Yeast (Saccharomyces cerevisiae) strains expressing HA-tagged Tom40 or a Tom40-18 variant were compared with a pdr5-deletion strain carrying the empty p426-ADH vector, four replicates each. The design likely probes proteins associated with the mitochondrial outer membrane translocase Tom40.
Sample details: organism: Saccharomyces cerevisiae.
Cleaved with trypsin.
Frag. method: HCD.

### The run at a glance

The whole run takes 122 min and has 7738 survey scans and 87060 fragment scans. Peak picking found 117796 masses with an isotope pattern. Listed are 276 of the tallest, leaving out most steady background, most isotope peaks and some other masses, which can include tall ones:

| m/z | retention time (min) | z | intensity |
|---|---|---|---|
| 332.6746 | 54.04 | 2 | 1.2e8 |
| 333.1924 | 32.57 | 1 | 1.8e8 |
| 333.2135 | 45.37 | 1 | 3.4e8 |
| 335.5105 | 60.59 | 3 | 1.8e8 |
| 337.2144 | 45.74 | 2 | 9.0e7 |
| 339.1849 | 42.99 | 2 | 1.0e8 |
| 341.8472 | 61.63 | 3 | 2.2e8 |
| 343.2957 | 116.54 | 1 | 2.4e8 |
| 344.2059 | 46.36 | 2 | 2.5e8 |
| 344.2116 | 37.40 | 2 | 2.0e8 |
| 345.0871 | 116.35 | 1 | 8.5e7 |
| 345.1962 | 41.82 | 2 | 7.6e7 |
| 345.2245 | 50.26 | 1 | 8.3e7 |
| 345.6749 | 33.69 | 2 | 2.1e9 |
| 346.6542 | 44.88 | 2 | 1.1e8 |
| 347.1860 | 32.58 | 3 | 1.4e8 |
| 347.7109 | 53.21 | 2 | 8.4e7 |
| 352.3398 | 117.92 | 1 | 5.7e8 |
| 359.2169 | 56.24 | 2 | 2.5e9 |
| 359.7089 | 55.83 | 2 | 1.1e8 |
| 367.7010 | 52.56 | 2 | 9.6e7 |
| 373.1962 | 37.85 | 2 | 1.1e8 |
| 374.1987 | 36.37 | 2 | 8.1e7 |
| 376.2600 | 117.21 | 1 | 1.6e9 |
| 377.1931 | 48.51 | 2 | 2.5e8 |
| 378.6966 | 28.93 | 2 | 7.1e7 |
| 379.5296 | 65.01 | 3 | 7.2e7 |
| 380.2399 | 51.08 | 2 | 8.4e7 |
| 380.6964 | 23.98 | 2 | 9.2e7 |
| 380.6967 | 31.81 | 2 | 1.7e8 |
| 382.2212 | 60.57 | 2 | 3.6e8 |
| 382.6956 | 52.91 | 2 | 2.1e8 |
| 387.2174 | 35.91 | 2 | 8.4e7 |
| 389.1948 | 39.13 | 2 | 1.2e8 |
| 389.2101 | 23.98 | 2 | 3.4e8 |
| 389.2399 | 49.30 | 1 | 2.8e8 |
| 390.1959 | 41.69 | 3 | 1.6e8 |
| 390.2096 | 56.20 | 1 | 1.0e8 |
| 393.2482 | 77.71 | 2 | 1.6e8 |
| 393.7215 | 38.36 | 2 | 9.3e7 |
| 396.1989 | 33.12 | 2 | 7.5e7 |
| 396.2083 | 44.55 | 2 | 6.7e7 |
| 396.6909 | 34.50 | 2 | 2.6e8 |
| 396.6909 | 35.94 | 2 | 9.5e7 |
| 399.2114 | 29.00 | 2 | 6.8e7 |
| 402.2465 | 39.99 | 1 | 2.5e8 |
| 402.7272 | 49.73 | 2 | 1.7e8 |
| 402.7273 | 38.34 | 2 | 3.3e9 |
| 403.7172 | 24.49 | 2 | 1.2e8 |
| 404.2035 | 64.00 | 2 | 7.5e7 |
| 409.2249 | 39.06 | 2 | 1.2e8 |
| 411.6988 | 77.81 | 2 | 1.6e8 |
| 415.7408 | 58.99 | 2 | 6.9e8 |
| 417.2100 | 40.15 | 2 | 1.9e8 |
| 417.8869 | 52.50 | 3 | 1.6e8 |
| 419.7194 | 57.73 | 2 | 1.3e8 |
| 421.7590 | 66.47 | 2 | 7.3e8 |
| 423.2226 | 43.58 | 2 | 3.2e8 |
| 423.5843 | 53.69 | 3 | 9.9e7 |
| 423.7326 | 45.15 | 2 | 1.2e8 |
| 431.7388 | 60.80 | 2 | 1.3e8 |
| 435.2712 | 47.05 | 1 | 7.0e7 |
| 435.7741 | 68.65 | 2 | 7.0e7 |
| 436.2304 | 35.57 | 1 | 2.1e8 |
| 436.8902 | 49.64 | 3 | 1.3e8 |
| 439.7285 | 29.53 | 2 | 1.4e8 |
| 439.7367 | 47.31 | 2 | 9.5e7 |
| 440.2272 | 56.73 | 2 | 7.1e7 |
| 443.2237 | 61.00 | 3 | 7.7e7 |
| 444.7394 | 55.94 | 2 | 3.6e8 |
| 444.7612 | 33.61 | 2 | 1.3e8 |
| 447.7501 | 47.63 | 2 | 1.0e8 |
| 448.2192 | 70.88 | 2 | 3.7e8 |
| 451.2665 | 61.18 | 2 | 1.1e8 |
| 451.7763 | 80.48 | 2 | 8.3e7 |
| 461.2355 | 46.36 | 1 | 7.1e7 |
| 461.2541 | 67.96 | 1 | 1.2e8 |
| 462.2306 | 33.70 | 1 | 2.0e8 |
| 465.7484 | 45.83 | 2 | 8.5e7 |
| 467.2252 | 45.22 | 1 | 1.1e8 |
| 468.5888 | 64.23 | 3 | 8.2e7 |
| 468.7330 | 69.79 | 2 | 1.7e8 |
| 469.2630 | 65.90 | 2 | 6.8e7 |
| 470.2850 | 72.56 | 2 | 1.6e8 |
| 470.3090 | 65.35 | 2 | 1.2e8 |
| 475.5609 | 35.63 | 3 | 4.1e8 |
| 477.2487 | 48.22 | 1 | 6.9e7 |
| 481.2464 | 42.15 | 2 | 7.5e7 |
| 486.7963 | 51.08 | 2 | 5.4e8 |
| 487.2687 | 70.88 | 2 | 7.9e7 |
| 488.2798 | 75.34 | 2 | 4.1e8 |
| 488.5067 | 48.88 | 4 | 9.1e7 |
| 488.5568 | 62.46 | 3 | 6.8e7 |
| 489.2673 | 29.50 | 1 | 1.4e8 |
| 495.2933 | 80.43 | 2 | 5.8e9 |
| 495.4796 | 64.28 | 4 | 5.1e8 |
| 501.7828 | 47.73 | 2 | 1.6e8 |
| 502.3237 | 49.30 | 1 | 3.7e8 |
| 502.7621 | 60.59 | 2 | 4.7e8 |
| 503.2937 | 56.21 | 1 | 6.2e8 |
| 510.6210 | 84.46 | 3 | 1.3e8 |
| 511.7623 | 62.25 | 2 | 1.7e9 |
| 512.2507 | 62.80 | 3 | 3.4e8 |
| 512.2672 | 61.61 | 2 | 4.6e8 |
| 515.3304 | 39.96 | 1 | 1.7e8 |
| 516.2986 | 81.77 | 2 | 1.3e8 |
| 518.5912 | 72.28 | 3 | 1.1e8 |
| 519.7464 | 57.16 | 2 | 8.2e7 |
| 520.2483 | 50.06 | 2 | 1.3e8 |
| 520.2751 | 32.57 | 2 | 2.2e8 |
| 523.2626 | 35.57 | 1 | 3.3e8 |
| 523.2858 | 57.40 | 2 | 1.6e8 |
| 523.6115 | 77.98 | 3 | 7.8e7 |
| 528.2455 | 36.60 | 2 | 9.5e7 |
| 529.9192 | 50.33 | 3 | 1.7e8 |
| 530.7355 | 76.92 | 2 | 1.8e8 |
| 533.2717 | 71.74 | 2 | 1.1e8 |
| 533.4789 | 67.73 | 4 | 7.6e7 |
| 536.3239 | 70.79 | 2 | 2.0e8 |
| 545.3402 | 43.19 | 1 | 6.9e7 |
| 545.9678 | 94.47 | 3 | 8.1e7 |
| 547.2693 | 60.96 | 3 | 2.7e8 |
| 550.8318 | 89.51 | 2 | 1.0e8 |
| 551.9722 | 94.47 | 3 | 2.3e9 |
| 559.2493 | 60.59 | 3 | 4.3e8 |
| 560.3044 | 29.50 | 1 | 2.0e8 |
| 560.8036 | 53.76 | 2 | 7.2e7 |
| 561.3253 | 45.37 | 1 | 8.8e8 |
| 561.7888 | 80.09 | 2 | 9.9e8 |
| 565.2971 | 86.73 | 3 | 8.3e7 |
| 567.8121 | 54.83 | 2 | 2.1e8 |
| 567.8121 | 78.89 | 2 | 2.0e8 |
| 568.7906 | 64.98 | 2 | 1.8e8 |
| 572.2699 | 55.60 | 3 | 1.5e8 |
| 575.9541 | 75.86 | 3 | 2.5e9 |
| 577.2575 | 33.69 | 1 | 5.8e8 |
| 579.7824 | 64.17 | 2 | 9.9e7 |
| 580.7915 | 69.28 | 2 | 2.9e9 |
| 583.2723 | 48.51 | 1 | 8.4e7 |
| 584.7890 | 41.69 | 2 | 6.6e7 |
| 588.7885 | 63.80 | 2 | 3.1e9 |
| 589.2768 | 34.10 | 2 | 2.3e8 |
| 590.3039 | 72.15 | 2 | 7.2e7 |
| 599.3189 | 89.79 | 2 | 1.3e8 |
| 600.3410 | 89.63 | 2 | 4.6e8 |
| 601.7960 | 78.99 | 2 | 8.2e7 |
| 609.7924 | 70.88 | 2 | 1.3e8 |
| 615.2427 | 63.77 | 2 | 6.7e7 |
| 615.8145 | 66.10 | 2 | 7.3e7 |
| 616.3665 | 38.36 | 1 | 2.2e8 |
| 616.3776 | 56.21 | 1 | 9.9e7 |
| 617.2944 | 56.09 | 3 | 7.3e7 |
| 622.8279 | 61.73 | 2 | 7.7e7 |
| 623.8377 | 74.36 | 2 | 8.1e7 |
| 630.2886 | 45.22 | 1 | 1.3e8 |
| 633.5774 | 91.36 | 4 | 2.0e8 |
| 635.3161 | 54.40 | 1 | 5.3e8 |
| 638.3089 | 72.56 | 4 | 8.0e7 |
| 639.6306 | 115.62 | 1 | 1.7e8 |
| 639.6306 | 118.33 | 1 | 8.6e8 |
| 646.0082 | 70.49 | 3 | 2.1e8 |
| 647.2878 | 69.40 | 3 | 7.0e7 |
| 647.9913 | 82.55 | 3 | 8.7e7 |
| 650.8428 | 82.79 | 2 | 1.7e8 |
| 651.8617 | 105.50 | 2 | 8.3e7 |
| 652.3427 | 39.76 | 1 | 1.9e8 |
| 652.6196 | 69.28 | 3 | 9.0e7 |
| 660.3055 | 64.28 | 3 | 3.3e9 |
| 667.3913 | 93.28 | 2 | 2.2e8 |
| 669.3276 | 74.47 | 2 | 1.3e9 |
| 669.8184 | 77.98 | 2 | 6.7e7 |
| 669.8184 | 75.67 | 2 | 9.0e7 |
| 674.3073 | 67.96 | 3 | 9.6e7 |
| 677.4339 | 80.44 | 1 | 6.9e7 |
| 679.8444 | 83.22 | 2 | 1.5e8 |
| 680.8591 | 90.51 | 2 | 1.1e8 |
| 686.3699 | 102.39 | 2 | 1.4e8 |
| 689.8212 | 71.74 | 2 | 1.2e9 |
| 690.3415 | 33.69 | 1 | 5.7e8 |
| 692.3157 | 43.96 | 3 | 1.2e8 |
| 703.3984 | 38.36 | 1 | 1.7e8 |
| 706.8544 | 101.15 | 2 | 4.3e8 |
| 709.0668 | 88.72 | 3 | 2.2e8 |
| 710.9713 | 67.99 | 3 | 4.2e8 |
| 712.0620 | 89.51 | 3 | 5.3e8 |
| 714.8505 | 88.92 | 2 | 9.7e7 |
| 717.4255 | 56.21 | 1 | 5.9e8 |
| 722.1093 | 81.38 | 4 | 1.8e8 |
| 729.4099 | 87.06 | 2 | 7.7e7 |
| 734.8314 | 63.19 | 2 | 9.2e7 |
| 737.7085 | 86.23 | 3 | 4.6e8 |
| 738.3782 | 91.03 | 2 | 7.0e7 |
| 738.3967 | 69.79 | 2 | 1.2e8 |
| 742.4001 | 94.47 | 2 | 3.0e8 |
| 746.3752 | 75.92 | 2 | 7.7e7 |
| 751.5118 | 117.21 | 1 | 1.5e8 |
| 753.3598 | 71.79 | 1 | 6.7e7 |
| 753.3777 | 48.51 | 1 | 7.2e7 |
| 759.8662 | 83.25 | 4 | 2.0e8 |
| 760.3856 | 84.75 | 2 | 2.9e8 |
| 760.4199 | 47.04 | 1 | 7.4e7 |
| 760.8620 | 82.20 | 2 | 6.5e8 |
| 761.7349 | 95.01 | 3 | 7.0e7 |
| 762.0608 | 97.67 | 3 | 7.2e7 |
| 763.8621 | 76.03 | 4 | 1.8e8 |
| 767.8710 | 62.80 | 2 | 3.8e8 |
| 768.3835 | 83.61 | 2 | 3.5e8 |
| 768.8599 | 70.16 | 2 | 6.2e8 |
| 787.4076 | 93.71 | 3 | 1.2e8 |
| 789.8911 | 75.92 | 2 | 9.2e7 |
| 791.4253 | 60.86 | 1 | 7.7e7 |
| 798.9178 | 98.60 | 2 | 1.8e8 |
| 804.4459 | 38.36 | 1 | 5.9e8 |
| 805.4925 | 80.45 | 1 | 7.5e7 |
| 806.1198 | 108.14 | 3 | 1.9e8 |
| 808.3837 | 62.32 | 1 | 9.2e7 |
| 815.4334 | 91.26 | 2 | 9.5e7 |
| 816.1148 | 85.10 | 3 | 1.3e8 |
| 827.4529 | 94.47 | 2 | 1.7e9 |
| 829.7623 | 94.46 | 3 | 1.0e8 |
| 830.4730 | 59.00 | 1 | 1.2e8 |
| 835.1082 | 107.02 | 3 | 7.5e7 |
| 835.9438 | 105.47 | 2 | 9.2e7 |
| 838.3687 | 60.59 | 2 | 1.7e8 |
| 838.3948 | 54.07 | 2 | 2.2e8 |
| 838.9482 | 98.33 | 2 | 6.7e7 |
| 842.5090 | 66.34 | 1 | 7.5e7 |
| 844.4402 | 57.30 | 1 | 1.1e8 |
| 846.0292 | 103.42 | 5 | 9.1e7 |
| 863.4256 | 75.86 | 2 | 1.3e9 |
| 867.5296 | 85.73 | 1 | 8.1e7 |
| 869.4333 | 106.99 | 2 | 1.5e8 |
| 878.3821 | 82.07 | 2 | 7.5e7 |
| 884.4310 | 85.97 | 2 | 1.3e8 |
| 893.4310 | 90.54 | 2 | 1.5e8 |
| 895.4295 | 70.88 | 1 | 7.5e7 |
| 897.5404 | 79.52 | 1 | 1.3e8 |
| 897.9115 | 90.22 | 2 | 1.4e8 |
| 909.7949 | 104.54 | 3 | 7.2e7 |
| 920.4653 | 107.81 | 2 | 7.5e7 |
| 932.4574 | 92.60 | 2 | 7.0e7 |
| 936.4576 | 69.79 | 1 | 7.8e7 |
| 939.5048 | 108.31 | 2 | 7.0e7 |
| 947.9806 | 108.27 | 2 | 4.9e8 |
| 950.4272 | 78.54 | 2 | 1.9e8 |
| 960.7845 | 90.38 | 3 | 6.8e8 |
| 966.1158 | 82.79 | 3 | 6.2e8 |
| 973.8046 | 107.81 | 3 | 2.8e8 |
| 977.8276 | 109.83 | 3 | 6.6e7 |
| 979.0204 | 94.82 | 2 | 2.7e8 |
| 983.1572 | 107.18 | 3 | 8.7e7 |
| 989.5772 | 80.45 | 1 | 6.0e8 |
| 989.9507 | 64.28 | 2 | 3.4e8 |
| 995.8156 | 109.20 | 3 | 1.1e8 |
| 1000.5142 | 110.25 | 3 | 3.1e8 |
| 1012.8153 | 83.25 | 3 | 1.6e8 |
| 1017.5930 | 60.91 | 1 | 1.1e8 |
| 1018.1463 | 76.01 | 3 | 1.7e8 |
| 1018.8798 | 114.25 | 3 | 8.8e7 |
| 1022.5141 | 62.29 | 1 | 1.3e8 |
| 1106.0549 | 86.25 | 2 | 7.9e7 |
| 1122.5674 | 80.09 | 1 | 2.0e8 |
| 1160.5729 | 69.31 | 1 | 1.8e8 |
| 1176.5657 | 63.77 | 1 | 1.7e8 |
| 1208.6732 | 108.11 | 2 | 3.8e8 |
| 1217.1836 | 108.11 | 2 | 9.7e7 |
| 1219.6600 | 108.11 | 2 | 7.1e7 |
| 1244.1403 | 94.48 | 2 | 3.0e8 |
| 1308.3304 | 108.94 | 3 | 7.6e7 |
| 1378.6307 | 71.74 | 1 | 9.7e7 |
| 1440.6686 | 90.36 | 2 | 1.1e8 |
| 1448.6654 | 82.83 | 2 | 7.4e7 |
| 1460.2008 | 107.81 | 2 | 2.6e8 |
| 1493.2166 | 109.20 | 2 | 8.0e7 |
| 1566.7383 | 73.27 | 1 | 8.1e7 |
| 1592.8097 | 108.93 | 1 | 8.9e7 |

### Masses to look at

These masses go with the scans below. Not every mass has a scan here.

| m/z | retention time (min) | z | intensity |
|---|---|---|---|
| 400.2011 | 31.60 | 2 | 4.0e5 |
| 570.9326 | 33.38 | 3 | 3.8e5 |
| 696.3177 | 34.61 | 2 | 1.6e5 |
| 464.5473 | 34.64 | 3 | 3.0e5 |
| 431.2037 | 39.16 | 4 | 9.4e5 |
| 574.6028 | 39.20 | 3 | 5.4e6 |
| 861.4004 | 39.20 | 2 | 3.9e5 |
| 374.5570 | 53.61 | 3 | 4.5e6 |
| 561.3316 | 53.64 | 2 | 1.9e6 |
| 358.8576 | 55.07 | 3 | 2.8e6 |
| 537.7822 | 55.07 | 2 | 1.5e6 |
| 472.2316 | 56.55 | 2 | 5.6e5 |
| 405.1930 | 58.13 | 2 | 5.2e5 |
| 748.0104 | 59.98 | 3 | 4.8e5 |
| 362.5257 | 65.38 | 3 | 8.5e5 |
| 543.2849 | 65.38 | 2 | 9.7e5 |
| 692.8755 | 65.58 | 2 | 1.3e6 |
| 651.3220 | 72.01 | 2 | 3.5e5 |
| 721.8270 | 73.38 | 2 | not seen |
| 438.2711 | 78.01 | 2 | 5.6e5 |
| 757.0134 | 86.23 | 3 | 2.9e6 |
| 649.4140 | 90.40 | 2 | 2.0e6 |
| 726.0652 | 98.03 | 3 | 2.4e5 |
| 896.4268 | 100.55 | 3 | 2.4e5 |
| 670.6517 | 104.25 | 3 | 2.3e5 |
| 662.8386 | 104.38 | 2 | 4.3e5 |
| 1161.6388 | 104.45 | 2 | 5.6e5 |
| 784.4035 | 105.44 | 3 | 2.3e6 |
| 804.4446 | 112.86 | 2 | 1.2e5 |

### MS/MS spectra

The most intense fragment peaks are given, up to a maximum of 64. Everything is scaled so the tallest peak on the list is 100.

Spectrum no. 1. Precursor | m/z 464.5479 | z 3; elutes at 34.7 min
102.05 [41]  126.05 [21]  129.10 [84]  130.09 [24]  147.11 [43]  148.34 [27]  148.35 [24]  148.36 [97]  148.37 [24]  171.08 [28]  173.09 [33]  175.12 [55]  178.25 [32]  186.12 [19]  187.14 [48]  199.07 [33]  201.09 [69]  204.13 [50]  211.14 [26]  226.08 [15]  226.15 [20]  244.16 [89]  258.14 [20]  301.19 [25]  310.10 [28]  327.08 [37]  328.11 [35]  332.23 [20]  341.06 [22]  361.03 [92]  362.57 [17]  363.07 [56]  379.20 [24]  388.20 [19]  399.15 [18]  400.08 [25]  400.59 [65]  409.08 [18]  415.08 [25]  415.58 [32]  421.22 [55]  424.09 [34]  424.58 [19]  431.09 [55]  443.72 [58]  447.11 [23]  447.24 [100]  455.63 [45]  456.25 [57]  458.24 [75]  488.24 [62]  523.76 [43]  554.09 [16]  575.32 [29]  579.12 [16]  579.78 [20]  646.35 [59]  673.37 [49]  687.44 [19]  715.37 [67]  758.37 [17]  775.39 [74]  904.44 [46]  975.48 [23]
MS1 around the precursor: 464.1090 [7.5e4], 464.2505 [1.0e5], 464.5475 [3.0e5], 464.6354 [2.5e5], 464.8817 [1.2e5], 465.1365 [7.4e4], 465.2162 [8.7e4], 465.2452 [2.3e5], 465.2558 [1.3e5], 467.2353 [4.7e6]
Matches:
1) ESEAAEEANEGKK (99%)
What each peak is: 102.05 -> a_1+, 129.10 -> y_1-H2O+, 130.09 -> y_1-NH3+, 147.11 -> y_1+, 199.07 -> b_2-H2O+, 328.11 -> b_3-H2O+, 332.23 -> y_3+, 379.20 -> y_7-H2O++, 388.20 -> y_7++, 399.15 -> b_4-H2O+, 443.72 -> y_8-H2O++, 488.24 -> y_9++, 523.76 -> y_10++, 575.32 -> y_5+, 646.35 -> y_6+, 758.37 -> y_7-NH3+, 775.39 -> y_7+, 904.44 -> y_8+, 975.48 -> y_9+

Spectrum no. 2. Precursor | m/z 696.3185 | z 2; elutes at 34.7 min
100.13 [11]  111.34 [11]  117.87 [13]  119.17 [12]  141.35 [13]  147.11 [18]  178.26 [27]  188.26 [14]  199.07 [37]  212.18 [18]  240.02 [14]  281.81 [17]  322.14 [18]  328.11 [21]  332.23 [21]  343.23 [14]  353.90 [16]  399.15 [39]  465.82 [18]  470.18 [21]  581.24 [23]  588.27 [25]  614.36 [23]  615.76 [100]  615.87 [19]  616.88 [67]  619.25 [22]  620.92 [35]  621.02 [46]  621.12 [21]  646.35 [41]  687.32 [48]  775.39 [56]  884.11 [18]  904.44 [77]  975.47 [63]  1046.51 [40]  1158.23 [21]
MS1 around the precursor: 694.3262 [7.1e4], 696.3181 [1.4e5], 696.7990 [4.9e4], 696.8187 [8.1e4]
The same neutral mass as scan 1, in a different charge state and at about the same time. Recurring here: that scan's y_1+, y_3+, y_6+, y_7+, y_8+ and y_9+.
Matches:
1) ESEAAEEANEGKK (99%)
What each peak is: 147.11 -> y_1+, 199.07 -> b_2-H2O+, 328.11 -> b_3-H2O+, 332.23 -> y_3+, 399.15 -> b_4-H2O+, 470.18 -> b_5-H2O+, 588.27 -> y_11++, 646.35 -> y_6+, 687.32 -> p-H2O++, 775.39 -> y_7+, 904.44 -> y_8+, 975.47 -> y_9+, 1046.51 -> y_10+

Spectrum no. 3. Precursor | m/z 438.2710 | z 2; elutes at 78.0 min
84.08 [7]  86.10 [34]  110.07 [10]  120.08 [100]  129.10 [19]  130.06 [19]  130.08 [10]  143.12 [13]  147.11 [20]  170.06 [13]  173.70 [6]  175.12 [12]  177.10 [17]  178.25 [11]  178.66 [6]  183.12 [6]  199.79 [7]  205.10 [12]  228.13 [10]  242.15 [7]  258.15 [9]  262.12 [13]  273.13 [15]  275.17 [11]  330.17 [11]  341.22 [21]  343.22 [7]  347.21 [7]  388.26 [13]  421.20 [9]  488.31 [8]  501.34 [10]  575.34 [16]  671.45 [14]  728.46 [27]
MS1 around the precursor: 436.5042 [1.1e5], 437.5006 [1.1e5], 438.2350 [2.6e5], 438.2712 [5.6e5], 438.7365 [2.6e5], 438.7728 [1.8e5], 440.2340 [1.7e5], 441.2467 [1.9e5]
Matches:
1) FGGLIIQK (99%)
What each peak is: 84.08 -> immonium K-NH3, 86.10 -> immonium L/I, 120.08 -> immonium F, 129.10 -> y_1-H2O+, 130.08 -> y_1-NH3+, 147.11 -> y_1+, 177.10 -> a_2+, 205.10 -> b_2+, 228.13 -> int(GGL), 242.15 -> int(IQ), 258.15 -> y_2-NH3+, 262.12 -> b_3+, 275.17 -> y_2+, 341.22 -> int(GGLI), 388.26 -> y_3+, 501.34 -> y_4+, 671.45 -> y_6+, 728.46 -> y_7+

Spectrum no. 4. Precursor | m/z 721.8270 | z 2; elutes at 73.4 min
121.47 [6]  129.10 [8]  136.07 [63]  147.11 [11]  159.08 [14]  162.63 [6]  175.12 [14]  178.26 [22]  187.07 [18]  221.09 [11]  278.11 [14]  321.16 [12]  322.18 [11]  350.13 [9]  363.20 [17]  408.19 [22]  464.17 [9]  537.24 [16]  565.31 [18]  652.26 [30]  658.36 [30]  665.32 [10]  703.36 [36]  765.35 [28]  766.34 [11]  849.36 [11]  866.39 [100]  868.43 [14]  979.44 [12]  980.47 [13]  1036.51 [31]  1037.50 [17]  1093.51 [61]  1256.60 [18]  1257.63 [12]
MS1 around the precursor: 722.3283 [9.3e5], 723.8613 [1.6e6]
Matches:
1) GEYGGITLDESC[+71.0371]K (90%)
What each peak is: 129.10 -> y_1-H2O+, 136.07 -> immonium Y, 147.11 -> y_1+, 159.08 -> a_2+, 187.07 -> b_2+, 221.09 -> int(YG), 278.11 -> int(YGG), 321.16 -> y_2+, 350.13 -> b_3+, 408.19 -> y_3+, 537.24 -> y_4+, 652.26 -> y_5+, 765.35 -> y_6+, 849.36 -> y_7-NH3+, 866.39 -> y_7+, 1036.51 -> y_9+, 1093.51 -> y_10+, 1256.60 -> y_11+

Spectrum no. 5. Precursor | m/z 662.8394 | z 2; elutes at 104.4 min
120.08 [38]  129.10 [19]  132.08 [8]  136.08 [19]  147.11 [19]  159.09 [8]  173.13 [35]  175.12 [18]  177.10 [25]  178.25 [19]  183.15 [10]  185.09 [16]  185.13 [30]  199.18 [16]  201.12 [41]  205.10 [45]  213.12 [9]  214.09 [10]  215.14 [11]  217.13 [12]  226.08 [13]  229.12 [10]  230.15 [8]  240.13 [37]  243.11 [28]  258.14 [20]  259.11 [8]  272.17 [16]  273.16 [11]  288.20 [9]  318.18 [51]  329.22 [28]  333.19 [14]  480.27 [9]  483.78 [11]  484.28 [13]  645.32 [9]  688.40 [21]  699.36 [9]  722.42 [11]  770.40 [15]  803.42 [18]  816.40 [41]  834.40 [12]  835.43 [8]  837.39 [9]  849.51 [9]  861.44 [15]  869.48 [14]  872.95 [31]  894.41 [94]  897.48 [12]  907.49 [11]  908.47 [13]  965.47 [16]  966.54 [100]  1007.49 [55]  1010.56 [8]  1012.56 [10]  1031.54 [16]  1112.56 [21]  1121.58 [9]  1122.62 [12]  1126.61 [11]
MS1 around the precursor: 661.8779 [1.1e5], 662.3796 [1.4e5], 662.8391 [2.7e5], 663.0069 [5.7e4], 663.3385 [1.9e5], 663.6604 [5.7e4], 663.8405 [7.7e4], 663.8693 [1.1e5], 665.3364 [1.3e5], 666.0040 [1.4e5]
Matches:
1) GFLLGNENFWK (99%)
What each peak is: 120.08 -> immonium F, 129.10 -> y_1-H2O+, 147.11 -> y_1+, 159.09 -> immonium W, 177.10 -> a_2+, 205.10 -> b_2+, 318.18 -> b_3+, 333.19 -> y_2+, 480.27 -> y_3+, 837.39 -> y_6+, 894.41 -> y_7+, 1007.49 -> y_8+

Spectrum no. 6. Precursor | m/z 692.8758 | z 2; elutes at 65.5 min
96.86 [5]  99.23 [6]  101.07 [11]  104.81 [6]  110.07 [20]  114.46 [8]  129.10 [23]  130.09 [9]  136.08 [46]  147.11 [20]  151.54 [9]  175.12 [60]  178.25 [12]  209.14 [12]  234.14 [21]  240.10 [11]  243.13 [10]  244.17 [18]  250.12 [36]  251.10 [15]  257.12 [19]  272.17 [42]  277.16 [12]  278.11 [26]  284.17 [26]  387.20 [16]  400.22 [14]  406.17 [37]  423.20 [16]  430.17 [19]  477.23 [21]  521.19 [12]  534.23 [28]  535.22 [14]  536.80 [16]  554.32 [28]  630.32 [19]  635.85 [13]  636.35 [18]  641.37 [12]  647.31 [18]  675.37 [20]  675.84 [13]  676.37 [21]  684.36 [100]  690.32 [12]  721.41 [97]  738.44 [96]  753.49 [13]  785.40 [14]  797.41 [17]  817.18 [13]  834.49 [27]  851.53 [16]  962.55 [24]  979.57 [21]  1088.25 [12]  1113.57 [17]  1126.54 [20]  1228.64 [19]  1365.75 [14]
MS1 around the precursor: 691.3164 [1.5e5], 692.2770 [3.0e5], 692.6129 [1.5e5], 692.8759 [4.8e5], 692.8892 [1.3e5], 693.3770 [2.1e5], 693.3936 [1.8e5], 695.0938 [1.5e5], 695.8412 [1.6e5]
Matches:
1) NYQQLPVNRPR (99%)
What each peak is: 101.07 -> immonium Q, 136.08 -> immonium Y, 175.12 -> y_1+, 250.12 -> a_2+, 257.12 -> int(QQ), 272.17 -> y_2+, 278.11 -> b_2+, 406.17 -> b_3+, 534.23 -> b_4+, 554.32 -> y_9++, 635.85 -> y_10++, 636.35 -> y_10++ 13C, 647.31 -> b_5+, 684.36 -> p-NH3++, 721.41 -> y_6-NH3+, 738.44 -> y_6+, 834.49 -> y_7-NH3+, 851.53 -> y_7+, 962.55 -> y_8-NH3+, 979.57 -> y_8+, 1113.57 -> b_9+

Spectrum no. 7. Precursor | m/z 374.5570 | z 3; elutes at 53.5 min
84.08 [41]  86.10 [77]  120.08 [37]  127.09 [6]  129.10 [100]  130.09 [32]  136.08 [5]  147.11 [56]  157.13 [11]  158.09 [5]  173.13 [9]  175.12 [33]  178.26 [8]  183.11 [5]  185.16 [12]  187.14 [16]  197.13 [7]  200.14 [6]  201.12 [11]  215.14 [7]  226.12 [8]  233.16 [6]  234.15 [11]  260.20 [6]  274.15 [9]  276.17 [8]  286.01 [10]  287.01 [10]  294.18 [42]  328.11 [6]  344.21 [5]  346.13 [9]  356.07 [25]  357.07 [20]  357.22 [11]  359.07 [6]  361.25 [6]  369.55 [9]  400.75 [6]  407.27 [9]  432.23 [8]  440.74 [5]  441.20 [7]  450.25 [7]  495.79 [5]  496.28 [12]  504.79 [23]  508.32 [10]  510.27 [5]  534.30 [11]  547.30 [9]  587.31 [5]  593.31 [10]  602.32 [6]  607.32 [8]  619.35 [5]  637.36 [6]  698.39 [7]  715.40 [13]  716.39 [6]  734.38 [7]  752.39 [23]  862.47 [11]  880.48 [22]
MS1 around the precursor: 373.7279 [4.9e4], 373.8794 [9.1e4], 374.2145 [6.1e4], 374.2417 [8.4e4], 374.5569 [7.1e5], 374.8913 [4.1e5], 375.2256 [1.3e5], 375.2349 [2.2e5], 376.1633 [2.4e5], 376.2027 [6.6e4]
Matches:
1) IKKDETLFK (99%)
What each peak is: 84.08 -> immonium K-NH3, 86.10 -> immonium L/I, 120.08 -> immonium F, 129.10 -> y_1-H2O+, 130.09 -> y_1-NH3+, 147.11 -> y_1+, 187.14 -> int(TL-CO), 197.13 -> int(TL-H2O), 215.14 -> int(TL), 294.18 -> y_2+, 328.11 -> int(DET-H2O), 346.13 -> int(DET), 407.27 -> y_3+, 432.23 -> y_7-NH3++, 440.74 -> y_7++, 495.79 -> y_8-H2O++, 496.28 -> y_8-NH3++, 504.79 -> y_8++, 508.32 -> y_4+, 619.35 -> y_5-H2O+, 637.36 -> y_5+, 715.40 -> b_6+, 734.38 -> y_6-H2O+, 752.39 -> y_6+, 862.47 -> y_7-H2O+, 880.48 -> y_7+

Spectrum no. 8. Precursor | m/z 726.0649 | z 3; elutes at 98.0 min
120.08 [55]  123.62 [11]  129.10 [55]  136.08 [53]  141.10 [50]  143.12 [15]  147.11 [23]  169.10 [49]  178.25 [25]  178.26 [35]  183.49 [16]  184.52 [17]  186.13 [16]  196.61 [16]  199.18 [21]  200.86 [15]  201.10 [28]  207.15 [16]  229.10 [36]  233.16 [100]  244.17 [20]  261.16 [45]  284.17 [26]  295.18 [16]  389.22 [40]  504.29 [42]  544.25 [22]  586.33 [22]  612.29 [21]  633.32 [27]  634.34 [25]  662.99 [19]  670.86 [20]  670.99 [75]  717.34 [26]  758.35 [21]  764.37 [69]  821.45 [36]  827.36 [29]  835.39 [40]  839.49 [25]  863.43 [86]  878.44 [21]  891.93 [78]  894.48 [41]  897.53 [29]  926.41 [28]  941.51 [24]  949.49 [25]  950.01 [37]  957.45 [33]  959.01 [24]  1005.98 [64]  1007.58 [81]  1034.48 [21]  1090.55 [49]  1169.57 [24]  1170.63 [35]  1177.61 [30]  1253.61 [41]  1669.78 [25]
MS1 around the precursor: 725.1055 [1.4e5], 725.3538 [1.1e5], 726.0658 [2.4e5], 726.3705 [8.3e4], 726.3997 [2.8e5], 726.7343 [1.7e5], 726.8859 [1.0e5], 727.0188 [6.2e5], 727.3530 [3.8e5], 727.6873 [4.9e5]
Matches:
1) FLQFINDKYPALDITLHK (90%)
What each peak is: 120.08 -> immonium F, 129.10 -> y_1-H2O+, 136.08 -> immonium Y, 147.11 -> y_1+, 233.16 -> a_2+, 261.16 -> b_2+, 284.17 -> y_2+, 389.22 -> b_3+, 504.29 -> y_9++, 839.49 -> y_7+, 878.44 -> b_7+, 894.48 -> y_15++, 1007.58 -> y_9+

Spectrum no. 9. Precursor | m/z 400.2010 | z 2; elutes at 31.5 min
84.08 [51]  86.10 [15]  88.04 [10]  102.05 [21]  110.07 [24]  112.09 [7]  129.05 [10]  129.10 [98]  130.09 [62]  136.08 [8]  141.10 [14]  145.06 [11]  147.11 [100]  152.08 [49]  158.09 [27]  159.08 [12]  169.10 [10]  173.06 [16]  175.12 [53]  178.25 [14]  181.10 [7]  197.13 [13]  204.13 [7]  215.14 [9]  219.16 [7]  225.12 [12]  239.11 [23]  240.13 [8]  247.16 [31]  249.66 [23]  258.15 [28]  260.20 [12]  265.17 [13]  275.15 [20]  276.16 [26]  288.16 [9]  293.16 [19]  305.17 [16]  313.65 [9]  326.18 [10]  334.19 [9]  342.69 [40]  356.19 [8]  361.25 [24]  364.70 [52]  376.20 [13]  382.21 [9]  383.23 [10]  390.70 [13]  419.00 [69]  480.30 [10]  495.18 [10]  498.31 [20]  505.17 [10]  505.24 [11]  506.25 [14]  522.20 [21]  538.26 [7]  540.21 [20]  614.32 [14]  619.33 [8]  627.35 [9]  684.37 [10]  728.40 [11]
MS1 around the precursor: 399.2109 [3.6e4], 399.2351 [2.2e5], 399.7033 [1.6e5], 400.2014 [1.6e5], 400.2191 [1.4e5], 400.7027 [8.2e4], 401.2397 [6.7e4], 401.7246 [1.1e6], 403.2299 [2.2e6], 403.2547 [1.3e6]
Matches:
1) DGEHTLK (99%)
What each peak is: 84.08 -> immonium K-NH3, 86.10 -> immonium L/I, 88.04 -> a_1+, 102.05 -> immonium E, 110.07 -> immonium H, 129.10 -> y_1-H2O+, 130.09 -> y_1-NH3+, 145.06 -> a_2+, 147.11 -> y_1+, 173.06 -> b_2+, 249.66 -> y_4++, 260.20 -> y_2+, 305.17 -> y_5-H2O++, 342.69 -> y_6++, 361.25 -> y_3+, 480.30 -> y_4-H2O+, 498.31 -> y_4+, 522.20 -> b_5-H2O+, 540.21 -> b_5+, 627.35 -> y_5+, 684.37 -> y_6+

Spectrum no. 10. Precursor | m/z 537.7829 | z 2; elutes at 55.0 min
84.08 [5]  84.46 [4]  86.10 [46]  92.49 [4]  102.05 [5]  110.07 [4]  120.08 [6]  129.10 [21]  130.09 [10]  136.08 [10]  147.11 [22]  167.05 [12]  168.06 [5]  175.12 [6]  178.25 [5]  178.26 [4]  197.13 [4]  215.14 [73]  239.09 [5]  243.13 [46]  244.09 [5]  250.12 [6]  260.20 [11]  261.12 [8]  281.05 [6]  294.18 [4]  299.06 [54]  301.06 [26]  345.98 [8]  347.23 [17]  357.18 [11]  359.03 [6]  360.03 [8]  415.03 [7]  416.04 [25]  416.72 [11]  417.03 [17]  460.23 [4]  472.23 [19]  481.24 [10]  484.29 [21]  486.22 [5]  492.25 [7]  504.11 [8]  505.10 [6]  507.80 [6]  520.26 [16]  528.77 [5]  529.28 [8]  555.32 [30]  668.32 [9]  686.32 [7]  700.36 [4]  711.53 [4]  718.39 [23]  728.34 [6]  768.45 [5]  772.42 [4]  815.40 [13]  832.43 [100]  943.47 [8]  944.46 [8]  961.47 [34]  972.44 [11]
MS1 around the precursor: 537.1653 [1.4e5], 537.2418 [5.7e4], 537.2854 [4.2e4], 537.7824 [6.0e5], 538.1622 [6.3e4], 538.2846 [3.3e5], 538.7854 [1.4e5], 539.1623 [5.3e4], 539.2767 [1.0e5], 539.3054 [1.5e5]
Matches:
1) LENYAHSLK (99%)
What each peak is: 84.08 -> immonium K-NH3, 86.10 -> immonium L/I, 102.05 -> immonium E, 110.07 -> immonium H, 129.10 -> y_1-H2O+, 130.09 -> y_1-NH3+, 136.08 -> immonium Y, 147.11 -> y_1+, 215.14 -> a_2+, 243.13 -> b_2+, 244.09 -> int(EN), 260.20 -> y_2+, 347.23 -> y_3+, 357.18 -> b_3+, 416.72 -> y_7++, 472.23 -> y_8-H2O++, 481.24 -> y_8++, 484.29 -> y_4+, 529.28 -> p-NH3++, 555.32 -> y_5+, 718.39 -> y_6+, 728.34 -> b_6+, 815.40 -> y_7-NH3+, 832.43 -> y_7+, 943.47 -> y_8-H2O+, 944.46 -> y_8-NH3+, 961.47 -> y_8+

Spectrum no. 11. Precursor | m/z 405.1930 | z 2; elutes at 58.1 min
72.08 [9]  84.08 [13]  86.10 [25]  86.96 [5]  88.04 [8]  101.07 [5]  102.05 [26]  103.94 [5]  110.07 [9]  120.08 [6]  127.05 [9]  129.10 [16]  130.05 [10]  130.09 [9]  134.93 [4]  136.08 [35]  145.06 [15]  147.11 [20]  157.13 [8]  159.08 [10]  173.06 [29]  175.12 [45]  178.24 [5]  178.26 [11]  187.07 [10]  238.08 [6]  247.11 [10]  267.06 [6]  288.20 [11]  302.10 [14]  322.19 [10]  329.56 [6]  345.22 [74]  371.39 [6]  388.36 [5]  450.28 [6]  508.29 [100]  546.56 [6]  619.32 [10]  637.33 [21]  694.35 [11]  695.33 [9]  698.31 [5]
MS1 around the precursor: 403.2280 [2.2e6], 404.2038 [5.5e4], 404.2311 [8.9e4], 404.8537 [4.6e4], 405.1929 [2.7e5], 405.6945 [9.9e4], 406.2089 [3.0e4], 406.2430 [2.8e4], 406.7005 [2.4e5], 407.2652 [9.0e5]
Matches:
1) DGEYGIR (99%)
What each peak is: 86.10 -> immonium L/I, 88.04 -> a_1+, 102.05 -> immonium E, 136.08 -> immonium Y, 145.06 -> a_2+, 159.08 -> int(GE-CO), 173.06 -> b_2+, 175.12 -> y_1+, 187.07 -> int(GE), 288.20 -> y_2+, 302.10 -> b_3+, 345.22 -> y_3+, 508.29 -> y_4+, 619.32 -> y_5-H2O+, 637.33 -> y_5+, 694.35 -> y_6+

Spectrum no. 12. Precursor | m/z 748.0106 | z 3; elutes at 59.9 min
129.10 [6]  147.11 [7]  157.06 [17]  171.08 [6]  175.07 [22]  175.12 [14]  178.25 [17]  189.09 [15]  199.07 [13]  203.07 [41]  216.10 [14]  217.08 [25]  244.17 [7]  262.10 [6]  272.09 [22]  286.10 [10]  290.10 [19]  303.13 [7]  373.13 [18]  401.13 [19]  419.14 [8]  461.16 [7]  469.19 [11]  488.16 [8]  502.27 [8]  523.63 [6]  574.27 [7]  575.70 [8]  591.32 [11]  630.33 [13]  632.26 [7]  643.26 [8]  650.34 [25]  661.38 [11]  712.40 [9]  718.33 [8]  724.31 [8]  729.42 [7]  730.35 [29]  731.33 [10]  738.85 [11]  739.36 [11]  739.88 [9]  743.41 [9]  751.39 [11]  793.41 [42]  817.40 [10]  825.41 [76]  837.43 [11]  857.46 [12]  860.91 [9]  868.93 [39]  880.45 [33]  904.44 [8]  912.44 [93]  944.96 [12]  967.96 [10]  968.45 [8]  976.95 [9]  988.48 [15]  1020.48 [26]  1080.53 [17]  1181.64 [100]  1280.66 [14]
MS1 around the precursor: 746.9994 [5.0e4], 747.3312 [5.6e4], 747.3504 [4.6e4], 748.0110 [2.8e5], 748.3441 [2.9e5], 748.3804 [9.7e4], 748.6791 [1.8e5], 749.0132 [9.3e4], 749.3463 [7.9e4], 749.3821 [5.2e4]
Matches:
1) SDSESSPM[Oxidation]SHPNLNLQQQAR (99%)
What each peak is: 175.07 -> a_2+, 175.12 -> y_1+, 189.09 -> int(SE-CO), 199.07 -> int(SE-H2O), 203.07 -> b_2+, 217.08 -> int(SE), 262.10 -> a_3+, 272.09 -> b_3-H2O+, 290.10 -> b_3+, 401.13 -> b_4-H2O+, 419.14 -> b_4+, 469.19 -> int(PM[Oxidation]SH), 488.16 -> b_5-H2O+, 502.27 -> y_4+, 591.32 -> y_10++, 630.33 -> y_5+, 743.41 -> y_6+, 793.41 -> y_14-CH4SO++, 825.41 -> y_14++, 857.46 -> y_7+, 868.93 -> y_15++, 880.45 -> y_16-CH4SO++, 912.44 -> y_16++, 967.96 -> y_17-H2O++, 968.45 -> y_17-NH3++, 988.48 -> y_18-CH4SO++, 1020.48 -> y_18++, 1181.64 -> y_10+

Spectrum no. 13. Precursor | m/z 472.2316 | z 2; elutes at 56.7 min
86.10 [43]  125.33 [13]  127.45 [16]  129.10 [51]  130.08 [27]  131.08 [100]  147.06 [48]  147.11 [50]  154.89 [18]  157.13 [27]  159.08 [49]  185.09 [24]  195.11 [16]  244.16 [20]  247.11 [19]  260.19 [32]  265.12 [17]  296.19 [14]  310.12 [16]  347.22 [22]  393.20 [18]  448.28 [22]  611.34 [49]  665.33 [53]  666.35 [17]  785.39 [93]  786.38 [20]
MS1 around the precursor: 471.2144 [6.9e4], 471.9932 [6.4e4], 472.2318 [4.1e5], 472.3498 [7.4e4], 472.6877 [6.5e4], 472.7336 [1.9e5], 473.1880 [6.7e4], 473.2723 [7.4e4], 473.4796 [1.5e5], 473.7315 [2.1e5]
Matches:
1) SAC[+71.0371]YTSLK (90%)
What each peak is: 86.10 -> immonium L/I, 129.10 -> y_1-H2O+, 130.08 -> y_1-NH3+, 131.08 -> a_2+, 147.11 -> y_1+, 159.08 -> b_2+, 260.19 -> y_2+, 347.22 -> y_3+, 393.20 -> y_6++, 448.28 -> y_4+, 611.34 -> y_5+, 785.39 -> y_6+

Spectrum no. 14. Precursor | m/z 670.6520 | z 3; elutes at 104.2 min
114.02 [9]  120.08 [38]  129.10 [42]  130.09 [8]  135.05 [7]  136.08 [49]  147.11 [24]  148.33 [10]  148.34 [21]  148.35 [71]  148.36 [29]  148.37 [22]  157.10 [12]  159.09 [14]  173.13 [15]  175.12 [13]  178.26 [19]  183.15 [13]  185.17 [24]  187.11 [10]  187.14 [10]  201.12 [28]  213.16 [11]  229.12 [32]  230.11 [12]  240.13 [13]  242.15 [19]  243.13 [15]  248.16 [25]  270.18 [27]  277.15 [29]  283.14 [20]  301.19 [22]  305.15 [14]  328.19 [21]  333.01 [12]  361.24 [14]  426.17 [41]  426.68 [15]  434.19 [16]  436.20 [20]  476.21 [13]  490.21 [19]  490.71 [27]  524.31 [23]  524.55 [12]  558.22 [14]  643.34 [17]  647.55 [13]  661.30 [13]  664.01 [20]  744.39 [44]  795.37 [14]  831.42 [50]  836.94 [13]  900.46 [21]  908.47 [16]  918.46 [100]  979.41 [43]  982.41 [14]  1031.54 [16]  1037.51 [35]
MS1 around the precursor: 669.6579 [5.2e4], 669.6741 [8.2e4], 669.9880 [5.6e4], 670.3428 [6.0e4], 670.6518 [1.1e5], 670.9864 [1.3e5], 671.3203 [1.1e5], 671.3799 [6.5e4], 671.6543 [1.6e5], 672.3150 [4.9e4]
Matches: none found

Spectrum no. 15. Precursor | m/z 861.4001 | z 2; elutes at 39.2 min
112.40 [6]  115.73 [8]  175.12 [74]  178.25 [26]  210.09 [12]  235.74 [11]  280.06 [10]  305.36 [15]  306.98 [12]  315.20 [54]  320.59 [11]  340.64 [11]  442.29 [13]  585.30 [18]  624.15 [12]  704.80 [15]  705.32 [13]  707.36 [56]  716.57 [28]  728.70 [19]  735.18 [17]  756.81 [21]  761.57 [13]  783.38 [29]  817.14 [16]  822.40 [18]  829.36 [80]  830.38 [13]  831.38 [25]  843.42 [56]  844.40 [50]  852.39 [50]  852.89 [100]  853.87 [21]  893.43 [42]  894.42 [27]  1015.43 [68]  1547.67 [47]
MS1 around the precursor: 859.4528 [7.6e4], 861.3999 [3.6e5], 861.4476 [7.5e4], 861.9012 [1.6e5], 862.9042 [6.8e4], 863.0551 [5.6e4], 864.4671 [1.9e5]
Matches:
1) ALERDEDADSTTKDR (90%)
What each peak is: 175.12 -> y_1+, 585.30 -> b_5+, 707.36 -> y_6+, 822.40 -> y_7+, 829.36 -> b_7+, 852.39 -> p-H2O++, 852.89 -> p-NH3++, 893.43 -> y_8+, 1015.43 -> b_9+, 1547.67 -> b_14+

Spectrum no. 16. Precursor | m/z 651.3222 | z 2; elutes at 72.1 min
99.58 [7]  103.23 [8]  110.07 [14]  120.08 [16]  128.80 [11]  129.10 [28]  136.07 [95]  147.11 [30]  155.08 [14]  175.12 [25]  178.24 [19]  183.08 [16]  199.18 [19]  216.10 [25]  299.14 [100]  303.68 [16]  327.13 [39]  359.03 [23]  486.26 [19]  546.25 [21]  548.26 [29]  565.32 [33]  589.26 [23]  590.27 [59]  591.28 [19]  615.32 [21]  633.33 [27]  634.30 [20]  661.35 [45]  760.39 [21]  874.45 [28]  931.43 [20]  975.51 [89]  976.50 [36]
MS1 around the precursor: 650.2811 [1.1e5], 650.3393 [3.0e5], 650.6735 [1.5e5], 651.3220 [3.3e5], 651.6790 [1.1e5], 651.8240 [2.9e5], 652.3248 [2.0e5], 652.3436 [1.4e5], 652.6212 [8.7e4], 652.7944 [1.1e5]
Matches:
1) YYTNVLSNAEK (99%)
What each peak is: 129.10 -> y_1-H2O+, 136.07 -> immonium Y, 147.11 -> y_1+, 216.10 -> int(TN), 299.14 -> a_2+, 327.13 -> b_2+, 548.26 -> y_5+, 661.35 -> y_6+, 874.45 -> y_8+, 975.51 -> y_9+

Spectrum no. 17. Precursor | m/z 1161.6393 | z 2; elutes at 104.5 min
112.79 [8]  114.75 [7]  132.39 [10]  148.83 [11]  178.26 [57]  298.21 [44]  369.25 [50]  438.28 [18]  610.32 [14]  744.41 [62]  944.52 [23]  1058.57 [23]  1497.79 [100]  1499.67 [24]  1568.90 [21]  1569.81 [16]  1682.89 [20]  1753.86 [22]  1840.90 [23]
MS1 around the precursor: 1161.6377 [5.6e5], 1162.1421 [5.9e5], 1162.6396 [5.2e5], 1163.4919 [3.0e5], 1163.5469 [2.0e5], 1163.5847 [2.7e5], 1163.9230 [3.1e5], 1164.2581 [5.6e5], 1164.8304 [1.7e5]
Matches:
1) ALIAISANAPLDDISIGPNSLTR (90%)
What each peak is: 298.21 -> b_3+, 369.25 -> b_4+, 744.41 -> y_7+, 944.52 -> y_9+, 1497.79 -> y_14+, 1682.89 -> y_16+

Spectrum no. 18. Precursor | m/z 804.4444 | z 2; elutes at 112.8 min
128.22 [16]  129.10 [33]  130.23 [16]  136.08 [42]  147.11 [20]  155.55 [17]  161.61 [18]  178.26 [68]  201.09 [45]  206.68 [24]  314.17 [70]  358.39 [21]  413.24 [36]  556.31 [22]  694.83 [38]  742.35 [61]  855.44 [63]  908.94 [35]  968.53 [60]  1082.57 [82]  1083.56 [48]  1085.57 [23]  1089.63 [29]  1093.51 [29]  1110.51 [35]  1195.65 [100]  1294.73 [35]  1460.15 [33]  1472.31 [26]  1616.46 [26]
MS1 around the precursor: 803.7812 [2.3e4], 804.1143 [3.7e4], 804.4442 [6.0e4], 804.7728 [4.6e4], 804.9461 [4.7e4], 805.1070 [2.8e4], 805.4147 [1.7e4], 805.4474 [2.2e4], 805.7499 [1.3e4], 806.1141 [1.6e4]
Matches:
1) AEIVLNILTTMFSR (99%)
What each peak is: 201.09 -> b_2+, 314.17 -> b_3+, 413.24 -> b_4+, 742.35 -> y_6+, 855.44 -> y_7+, 968.53 -> y_8+, 1082.57 -> y_9+, 1195.65 -> y_10+, 1294.73 -> y_11+

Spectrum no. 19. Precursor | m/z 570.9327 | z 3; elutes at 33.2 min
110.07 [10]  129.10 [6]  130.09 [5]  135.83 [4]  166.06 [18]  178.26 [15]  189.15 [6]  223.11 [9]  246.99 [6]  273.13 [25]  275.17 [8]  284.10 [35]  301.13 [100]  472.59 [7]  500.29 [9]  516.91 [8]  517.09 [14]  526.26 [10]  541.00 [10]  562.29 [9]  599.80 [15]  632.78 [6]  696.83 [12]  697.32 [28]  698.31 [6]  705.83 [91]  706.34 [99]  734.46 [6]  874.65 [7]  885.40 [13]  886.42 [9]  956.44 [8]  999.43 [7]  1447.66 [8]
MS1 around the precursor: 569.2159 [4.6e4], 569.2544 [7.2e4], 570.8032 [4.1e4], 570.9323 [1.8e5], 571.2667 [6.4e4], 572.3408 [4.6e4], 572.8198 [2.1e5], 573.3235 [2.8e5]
Matches:
1) YHPDKNAGSEEAHQK (90%)
What each peak is: 110.07 -> immonium H, 129.10 -> y_1-H2O+, 130.09 -> y_1-NH3+, 273.13 -> a_2+, 275.17 -> y_2+, 301.13 -> b_2+, 526.26 -> int(PDKNA), 696.83 -> y_13-H2O++, 697.32 -> y_13-NH3++, 705.83 -> y_13++, 706.34 -> y_13++ 13C, 885.40 -> y_8+, 956.44 -> y_9+

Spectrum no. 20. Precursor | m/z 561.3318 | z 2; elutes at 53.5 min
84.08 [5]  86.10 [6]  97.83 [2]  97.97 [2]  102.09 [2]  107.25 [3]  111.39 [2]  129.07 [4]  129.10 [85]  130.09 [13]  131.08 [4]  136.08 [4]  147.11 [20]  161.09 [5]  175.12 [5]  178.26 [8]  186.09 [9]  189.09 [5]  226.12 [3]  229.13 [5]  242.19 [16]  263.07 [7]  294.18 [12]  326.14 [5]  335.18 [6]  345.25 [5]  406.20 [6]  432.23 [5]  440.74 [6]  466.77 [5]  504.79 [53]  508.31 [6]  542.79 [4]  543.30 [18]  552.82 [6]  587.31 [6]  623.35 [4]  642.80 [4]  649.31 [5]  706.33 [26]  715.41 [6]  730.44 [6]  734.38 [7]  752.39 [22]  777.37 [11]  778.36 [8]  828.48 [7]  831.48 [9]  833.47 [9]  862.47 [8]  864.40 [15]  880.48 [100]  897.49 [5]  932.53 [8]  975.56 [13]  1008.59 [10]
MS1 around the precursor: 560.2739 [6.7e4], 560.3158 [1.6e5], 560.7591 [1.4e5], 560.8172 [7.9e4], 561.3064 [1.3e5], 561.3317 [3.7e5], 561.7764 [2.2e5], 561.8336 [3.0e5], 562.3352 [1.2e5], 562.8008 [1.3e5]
Same neutral mass as scan 7, in a different charge state and at about the same time. Shared peaks include that scan's b_6+, y_1+, y_2+, y_4+, y_6+, y_7+, y_7++ and y_8++.
Matches:
1) IKKDETLFK (99%)
What each peak is: 84.08 -> immonium K-NH3, 86.10 -> immonium L/I, 129.10 -> y_1-H2O+, 130.09 -> y_1-NH3+, 147.11 -> y_1+, 242.19 -> b_2+, 294.18 -> y_2+, 432.23 -> y_7-NH3++, 440.74 -> y_7++, 504.79 -> y_8++, 508.31 -> y_4+, 552.82 -> p-NH3++, 715.41 -> b_6+, 734.38 -> y_6-H2O+, 752.39 -> y_6+, 828.48 -> b_7+, 862.47 -> y_7-H2O+, 880.48 -> y_7+, 975.56 -> b_8+, 1008.59 -> y_8+
Further peaks fit a co-eluting peptide: AGGASAGGWGSSR (2+, m/z 560.76): 129.07 -> b_2+, 175.12 -> y_1+, 186.09 -> b_3+, 406.20 -> y_4+, 706.33 -> y_7+, 864.40 -> y_9+

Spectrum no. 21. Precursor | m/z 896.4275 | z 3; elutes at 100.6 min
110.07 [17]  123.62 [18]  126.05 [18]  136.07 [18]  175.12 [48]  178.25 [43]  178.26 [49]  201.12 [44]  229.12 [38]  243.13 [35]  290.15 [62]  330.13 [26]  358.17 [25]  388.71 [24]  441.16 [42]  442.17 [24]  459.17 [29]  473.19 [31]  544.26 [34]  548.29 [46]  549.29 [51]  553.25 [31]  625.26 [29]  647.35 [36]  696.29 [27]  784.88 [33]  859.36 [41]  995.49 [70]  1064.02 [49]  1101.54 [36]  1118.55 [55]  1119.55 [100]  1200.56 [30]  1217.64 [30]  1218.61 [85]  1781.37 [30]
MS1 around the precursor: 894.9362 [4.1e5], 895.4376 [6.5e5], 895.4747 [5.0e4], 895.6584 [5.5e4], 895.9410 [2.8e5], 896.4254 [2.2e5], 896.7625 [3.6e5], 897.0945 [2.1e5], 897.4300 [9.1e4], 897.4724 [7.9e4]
Matches:
1) [Gln->pyro-Glu]-QGYTQHGGLRPFGVSFIYAGYDDR (90%)
What each peak is: 110.07 -> immonium H, 136.07 -> immonium Y, 175.12 -> y_1+, 290.15 -> y_2+, 625.26 -> y_5+, 696.29 -> y_6+, 784.88 -> b_15++, 859.36 -> y_7+, 995.49 -> y_18++, 1064.02 -> y_19++, 1119.55 -> y_20-NH3++

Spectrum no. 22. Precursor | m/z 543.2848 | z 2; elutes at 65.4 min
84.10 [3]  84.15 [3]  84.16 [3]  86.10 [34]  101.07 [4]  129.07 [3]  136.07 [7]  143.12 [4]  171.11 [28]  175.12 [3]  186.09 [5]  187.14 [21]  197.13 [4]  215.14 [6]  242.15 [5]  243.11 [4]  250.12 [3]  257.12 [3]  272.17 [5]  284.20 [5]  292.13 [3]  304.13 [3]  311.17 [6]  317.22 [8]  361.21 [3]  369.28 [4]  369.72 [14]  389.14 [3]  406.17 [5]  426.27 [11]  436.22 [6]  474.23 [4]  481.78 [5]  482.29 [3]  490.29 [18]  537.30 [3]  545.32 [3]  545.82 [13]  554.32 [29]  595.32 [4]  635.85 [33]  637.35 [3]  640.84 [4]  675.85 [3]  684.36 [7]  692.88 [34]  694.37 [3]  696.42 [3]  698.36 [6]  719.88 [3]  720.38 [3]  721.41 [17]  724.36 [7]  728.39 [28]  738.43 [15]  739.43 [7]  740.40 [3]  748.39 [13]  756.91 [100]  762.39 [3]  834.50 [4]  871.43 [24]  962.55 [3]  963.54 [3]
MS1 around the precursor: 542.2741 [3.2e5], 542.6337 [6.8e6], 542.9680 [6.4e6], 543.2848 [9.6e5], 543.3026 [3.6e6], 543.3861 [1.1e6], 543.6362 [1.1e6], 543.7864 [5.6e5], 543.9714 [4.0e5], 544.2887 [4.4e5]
Matches:
1) TIFEEYKR (90%)
What each peak is: 86.10 -> immonium L/I, 136.07 -> immonium Y, 175.12 -> y_1+, 187.14 -> a_2+, 197.13 -> b_2-H2O+, 215.14 -> b_2+, 436.22 -> y_6++, 595.32 -> y_4+, 724.36 -> y_5+, 871.43 -> y_6+

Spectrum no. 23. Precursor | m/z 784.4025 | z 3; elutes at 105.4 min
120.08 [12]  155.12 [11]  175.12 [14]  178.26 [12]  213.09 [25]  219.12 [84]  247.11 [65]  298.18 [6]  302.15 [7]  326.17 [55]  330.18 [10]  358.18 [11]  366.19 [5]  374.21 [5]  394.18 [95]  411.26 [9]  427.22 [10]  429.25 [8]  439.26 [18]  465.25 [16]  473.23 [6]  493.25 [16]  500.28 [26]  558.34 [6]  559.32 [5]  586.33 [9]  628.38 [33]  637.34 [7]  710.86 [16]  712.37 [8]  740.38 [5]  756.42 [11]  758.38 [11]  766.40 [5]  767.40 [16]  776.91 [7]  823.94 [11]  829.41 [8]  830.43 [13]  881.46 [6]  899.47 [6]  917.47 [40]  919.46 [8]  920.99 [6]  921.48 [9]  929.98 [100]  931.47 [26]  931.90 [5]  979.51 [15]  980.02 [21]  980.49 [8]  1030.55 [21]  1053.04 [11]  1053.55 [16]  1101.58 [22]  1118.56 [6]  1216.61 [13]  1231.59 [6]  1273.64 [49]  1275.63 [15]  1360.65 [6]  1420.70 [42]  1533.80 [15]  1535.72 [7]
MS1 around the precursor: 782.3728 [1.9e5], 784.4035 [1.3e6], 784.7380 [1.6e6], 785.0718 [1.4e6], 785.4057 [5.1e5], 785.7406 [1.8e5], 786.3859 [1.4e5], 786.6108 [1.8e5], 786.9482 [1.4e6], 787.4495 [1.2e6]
Matches:
1) M[Oxidation]VFVPDILFGDAISSDKPIDR (99%)
What each peak is: 120.08 -> immonium F, 175.12 -> y_1+, 213.09 -> int(PD), 219.12 -> a_2+, 247.11 -> b_2+, 326.17 -> int(PDI), 330.18 -> b_3-CH4SO+, 366.19 -> a_3+, 394.18 -> b_3+, 429.25 -> b_4-CH4SO+, 439.26 -> int(PDIL), 465.25 -> a_4+, 493.25 -> b_4+, 500.28 -> y_4+, 628.38 -> y_5+, 710.86 -> y_13++, 767.40 -> y_14++, 823.94 -> y_15++, 830.43 -> y_7+, 881.46 -> y_16++, 917.47 -> y_8+, 929.98 -> y_17++, 979.51 -> y_18++, 980.02 -> y_18++ 13C, 1030.55 -> y_9+, 1053.04 -> y_19++, 1101.58 -> y_10+, 1216.61 -> y_11+, 1273.64 -> y_12+, 1420.70 -> y_13+, 1533.80 -> y_14+

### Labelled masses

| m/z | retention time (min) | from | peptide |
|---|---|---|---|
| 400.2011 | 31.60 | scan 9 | DGEHTLK |
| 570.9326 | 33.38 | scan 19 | YHPDKNAGSEEAHQK |
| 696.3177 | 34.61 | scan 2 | ESEAAEEANEGKK |
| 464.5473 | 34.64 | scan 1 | ESEAAEEANEGKK |
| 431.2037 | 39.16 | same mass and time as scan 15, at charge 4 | ALERDEDADSTTKDR |
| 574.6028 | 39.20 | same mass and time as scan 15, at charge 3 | ALERDEDADSTTKDR |
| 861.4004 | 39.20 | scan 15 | ALERDEDADSTTKDR |
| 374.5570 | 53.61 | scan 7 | IKKDETLFK |
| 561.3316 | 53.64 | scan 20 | IKKDETLFK |
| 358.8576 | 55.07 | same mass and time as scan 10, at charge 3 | LENYAHSLK |
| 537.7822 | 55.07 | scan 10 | LENYAHSLK |
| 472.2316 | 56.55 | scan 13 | SAC[+71.0371]YTSLK |
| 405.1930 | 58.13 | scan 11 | DGEYGIR |
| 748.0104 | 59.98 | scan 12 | SDSESSPM[Oxidation]SHPNLNLQQQAR |
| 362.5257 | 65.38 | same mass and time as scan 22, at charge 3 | TIFEEYKR |
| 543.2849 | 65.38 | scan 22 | TIFEEYKR |
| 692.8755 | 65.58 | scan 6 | NYQQLPVNRPR |
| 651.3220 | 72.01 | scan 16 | YYTNVLSNAEK |
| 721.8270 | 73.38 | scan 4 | GEYGGITLDESC[+71.0371]K |
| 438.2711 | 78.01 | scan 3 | FGGLIIQK |
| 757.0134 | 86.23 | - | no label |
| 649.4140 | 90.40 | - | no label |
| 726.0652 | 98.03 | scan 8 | FLQFINDKYPALDITLHK |
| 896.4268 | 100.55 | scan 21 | [Gln->pyro-Glu]-QGYTQHGGLRPFGVSFIYAGYDDR |
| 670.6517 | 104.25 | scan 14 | no label |
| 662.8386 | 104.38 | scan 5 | GFLLGNENFWK |
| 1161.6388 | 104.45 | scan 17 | ALIAISANAPLDDISIGPNSLTR |
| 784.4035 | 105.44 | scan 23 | M[Oxidation]VFVPDILFGDAISSDKPIDR |
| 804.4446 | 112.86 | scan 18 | AEIVLNILTTMFSR |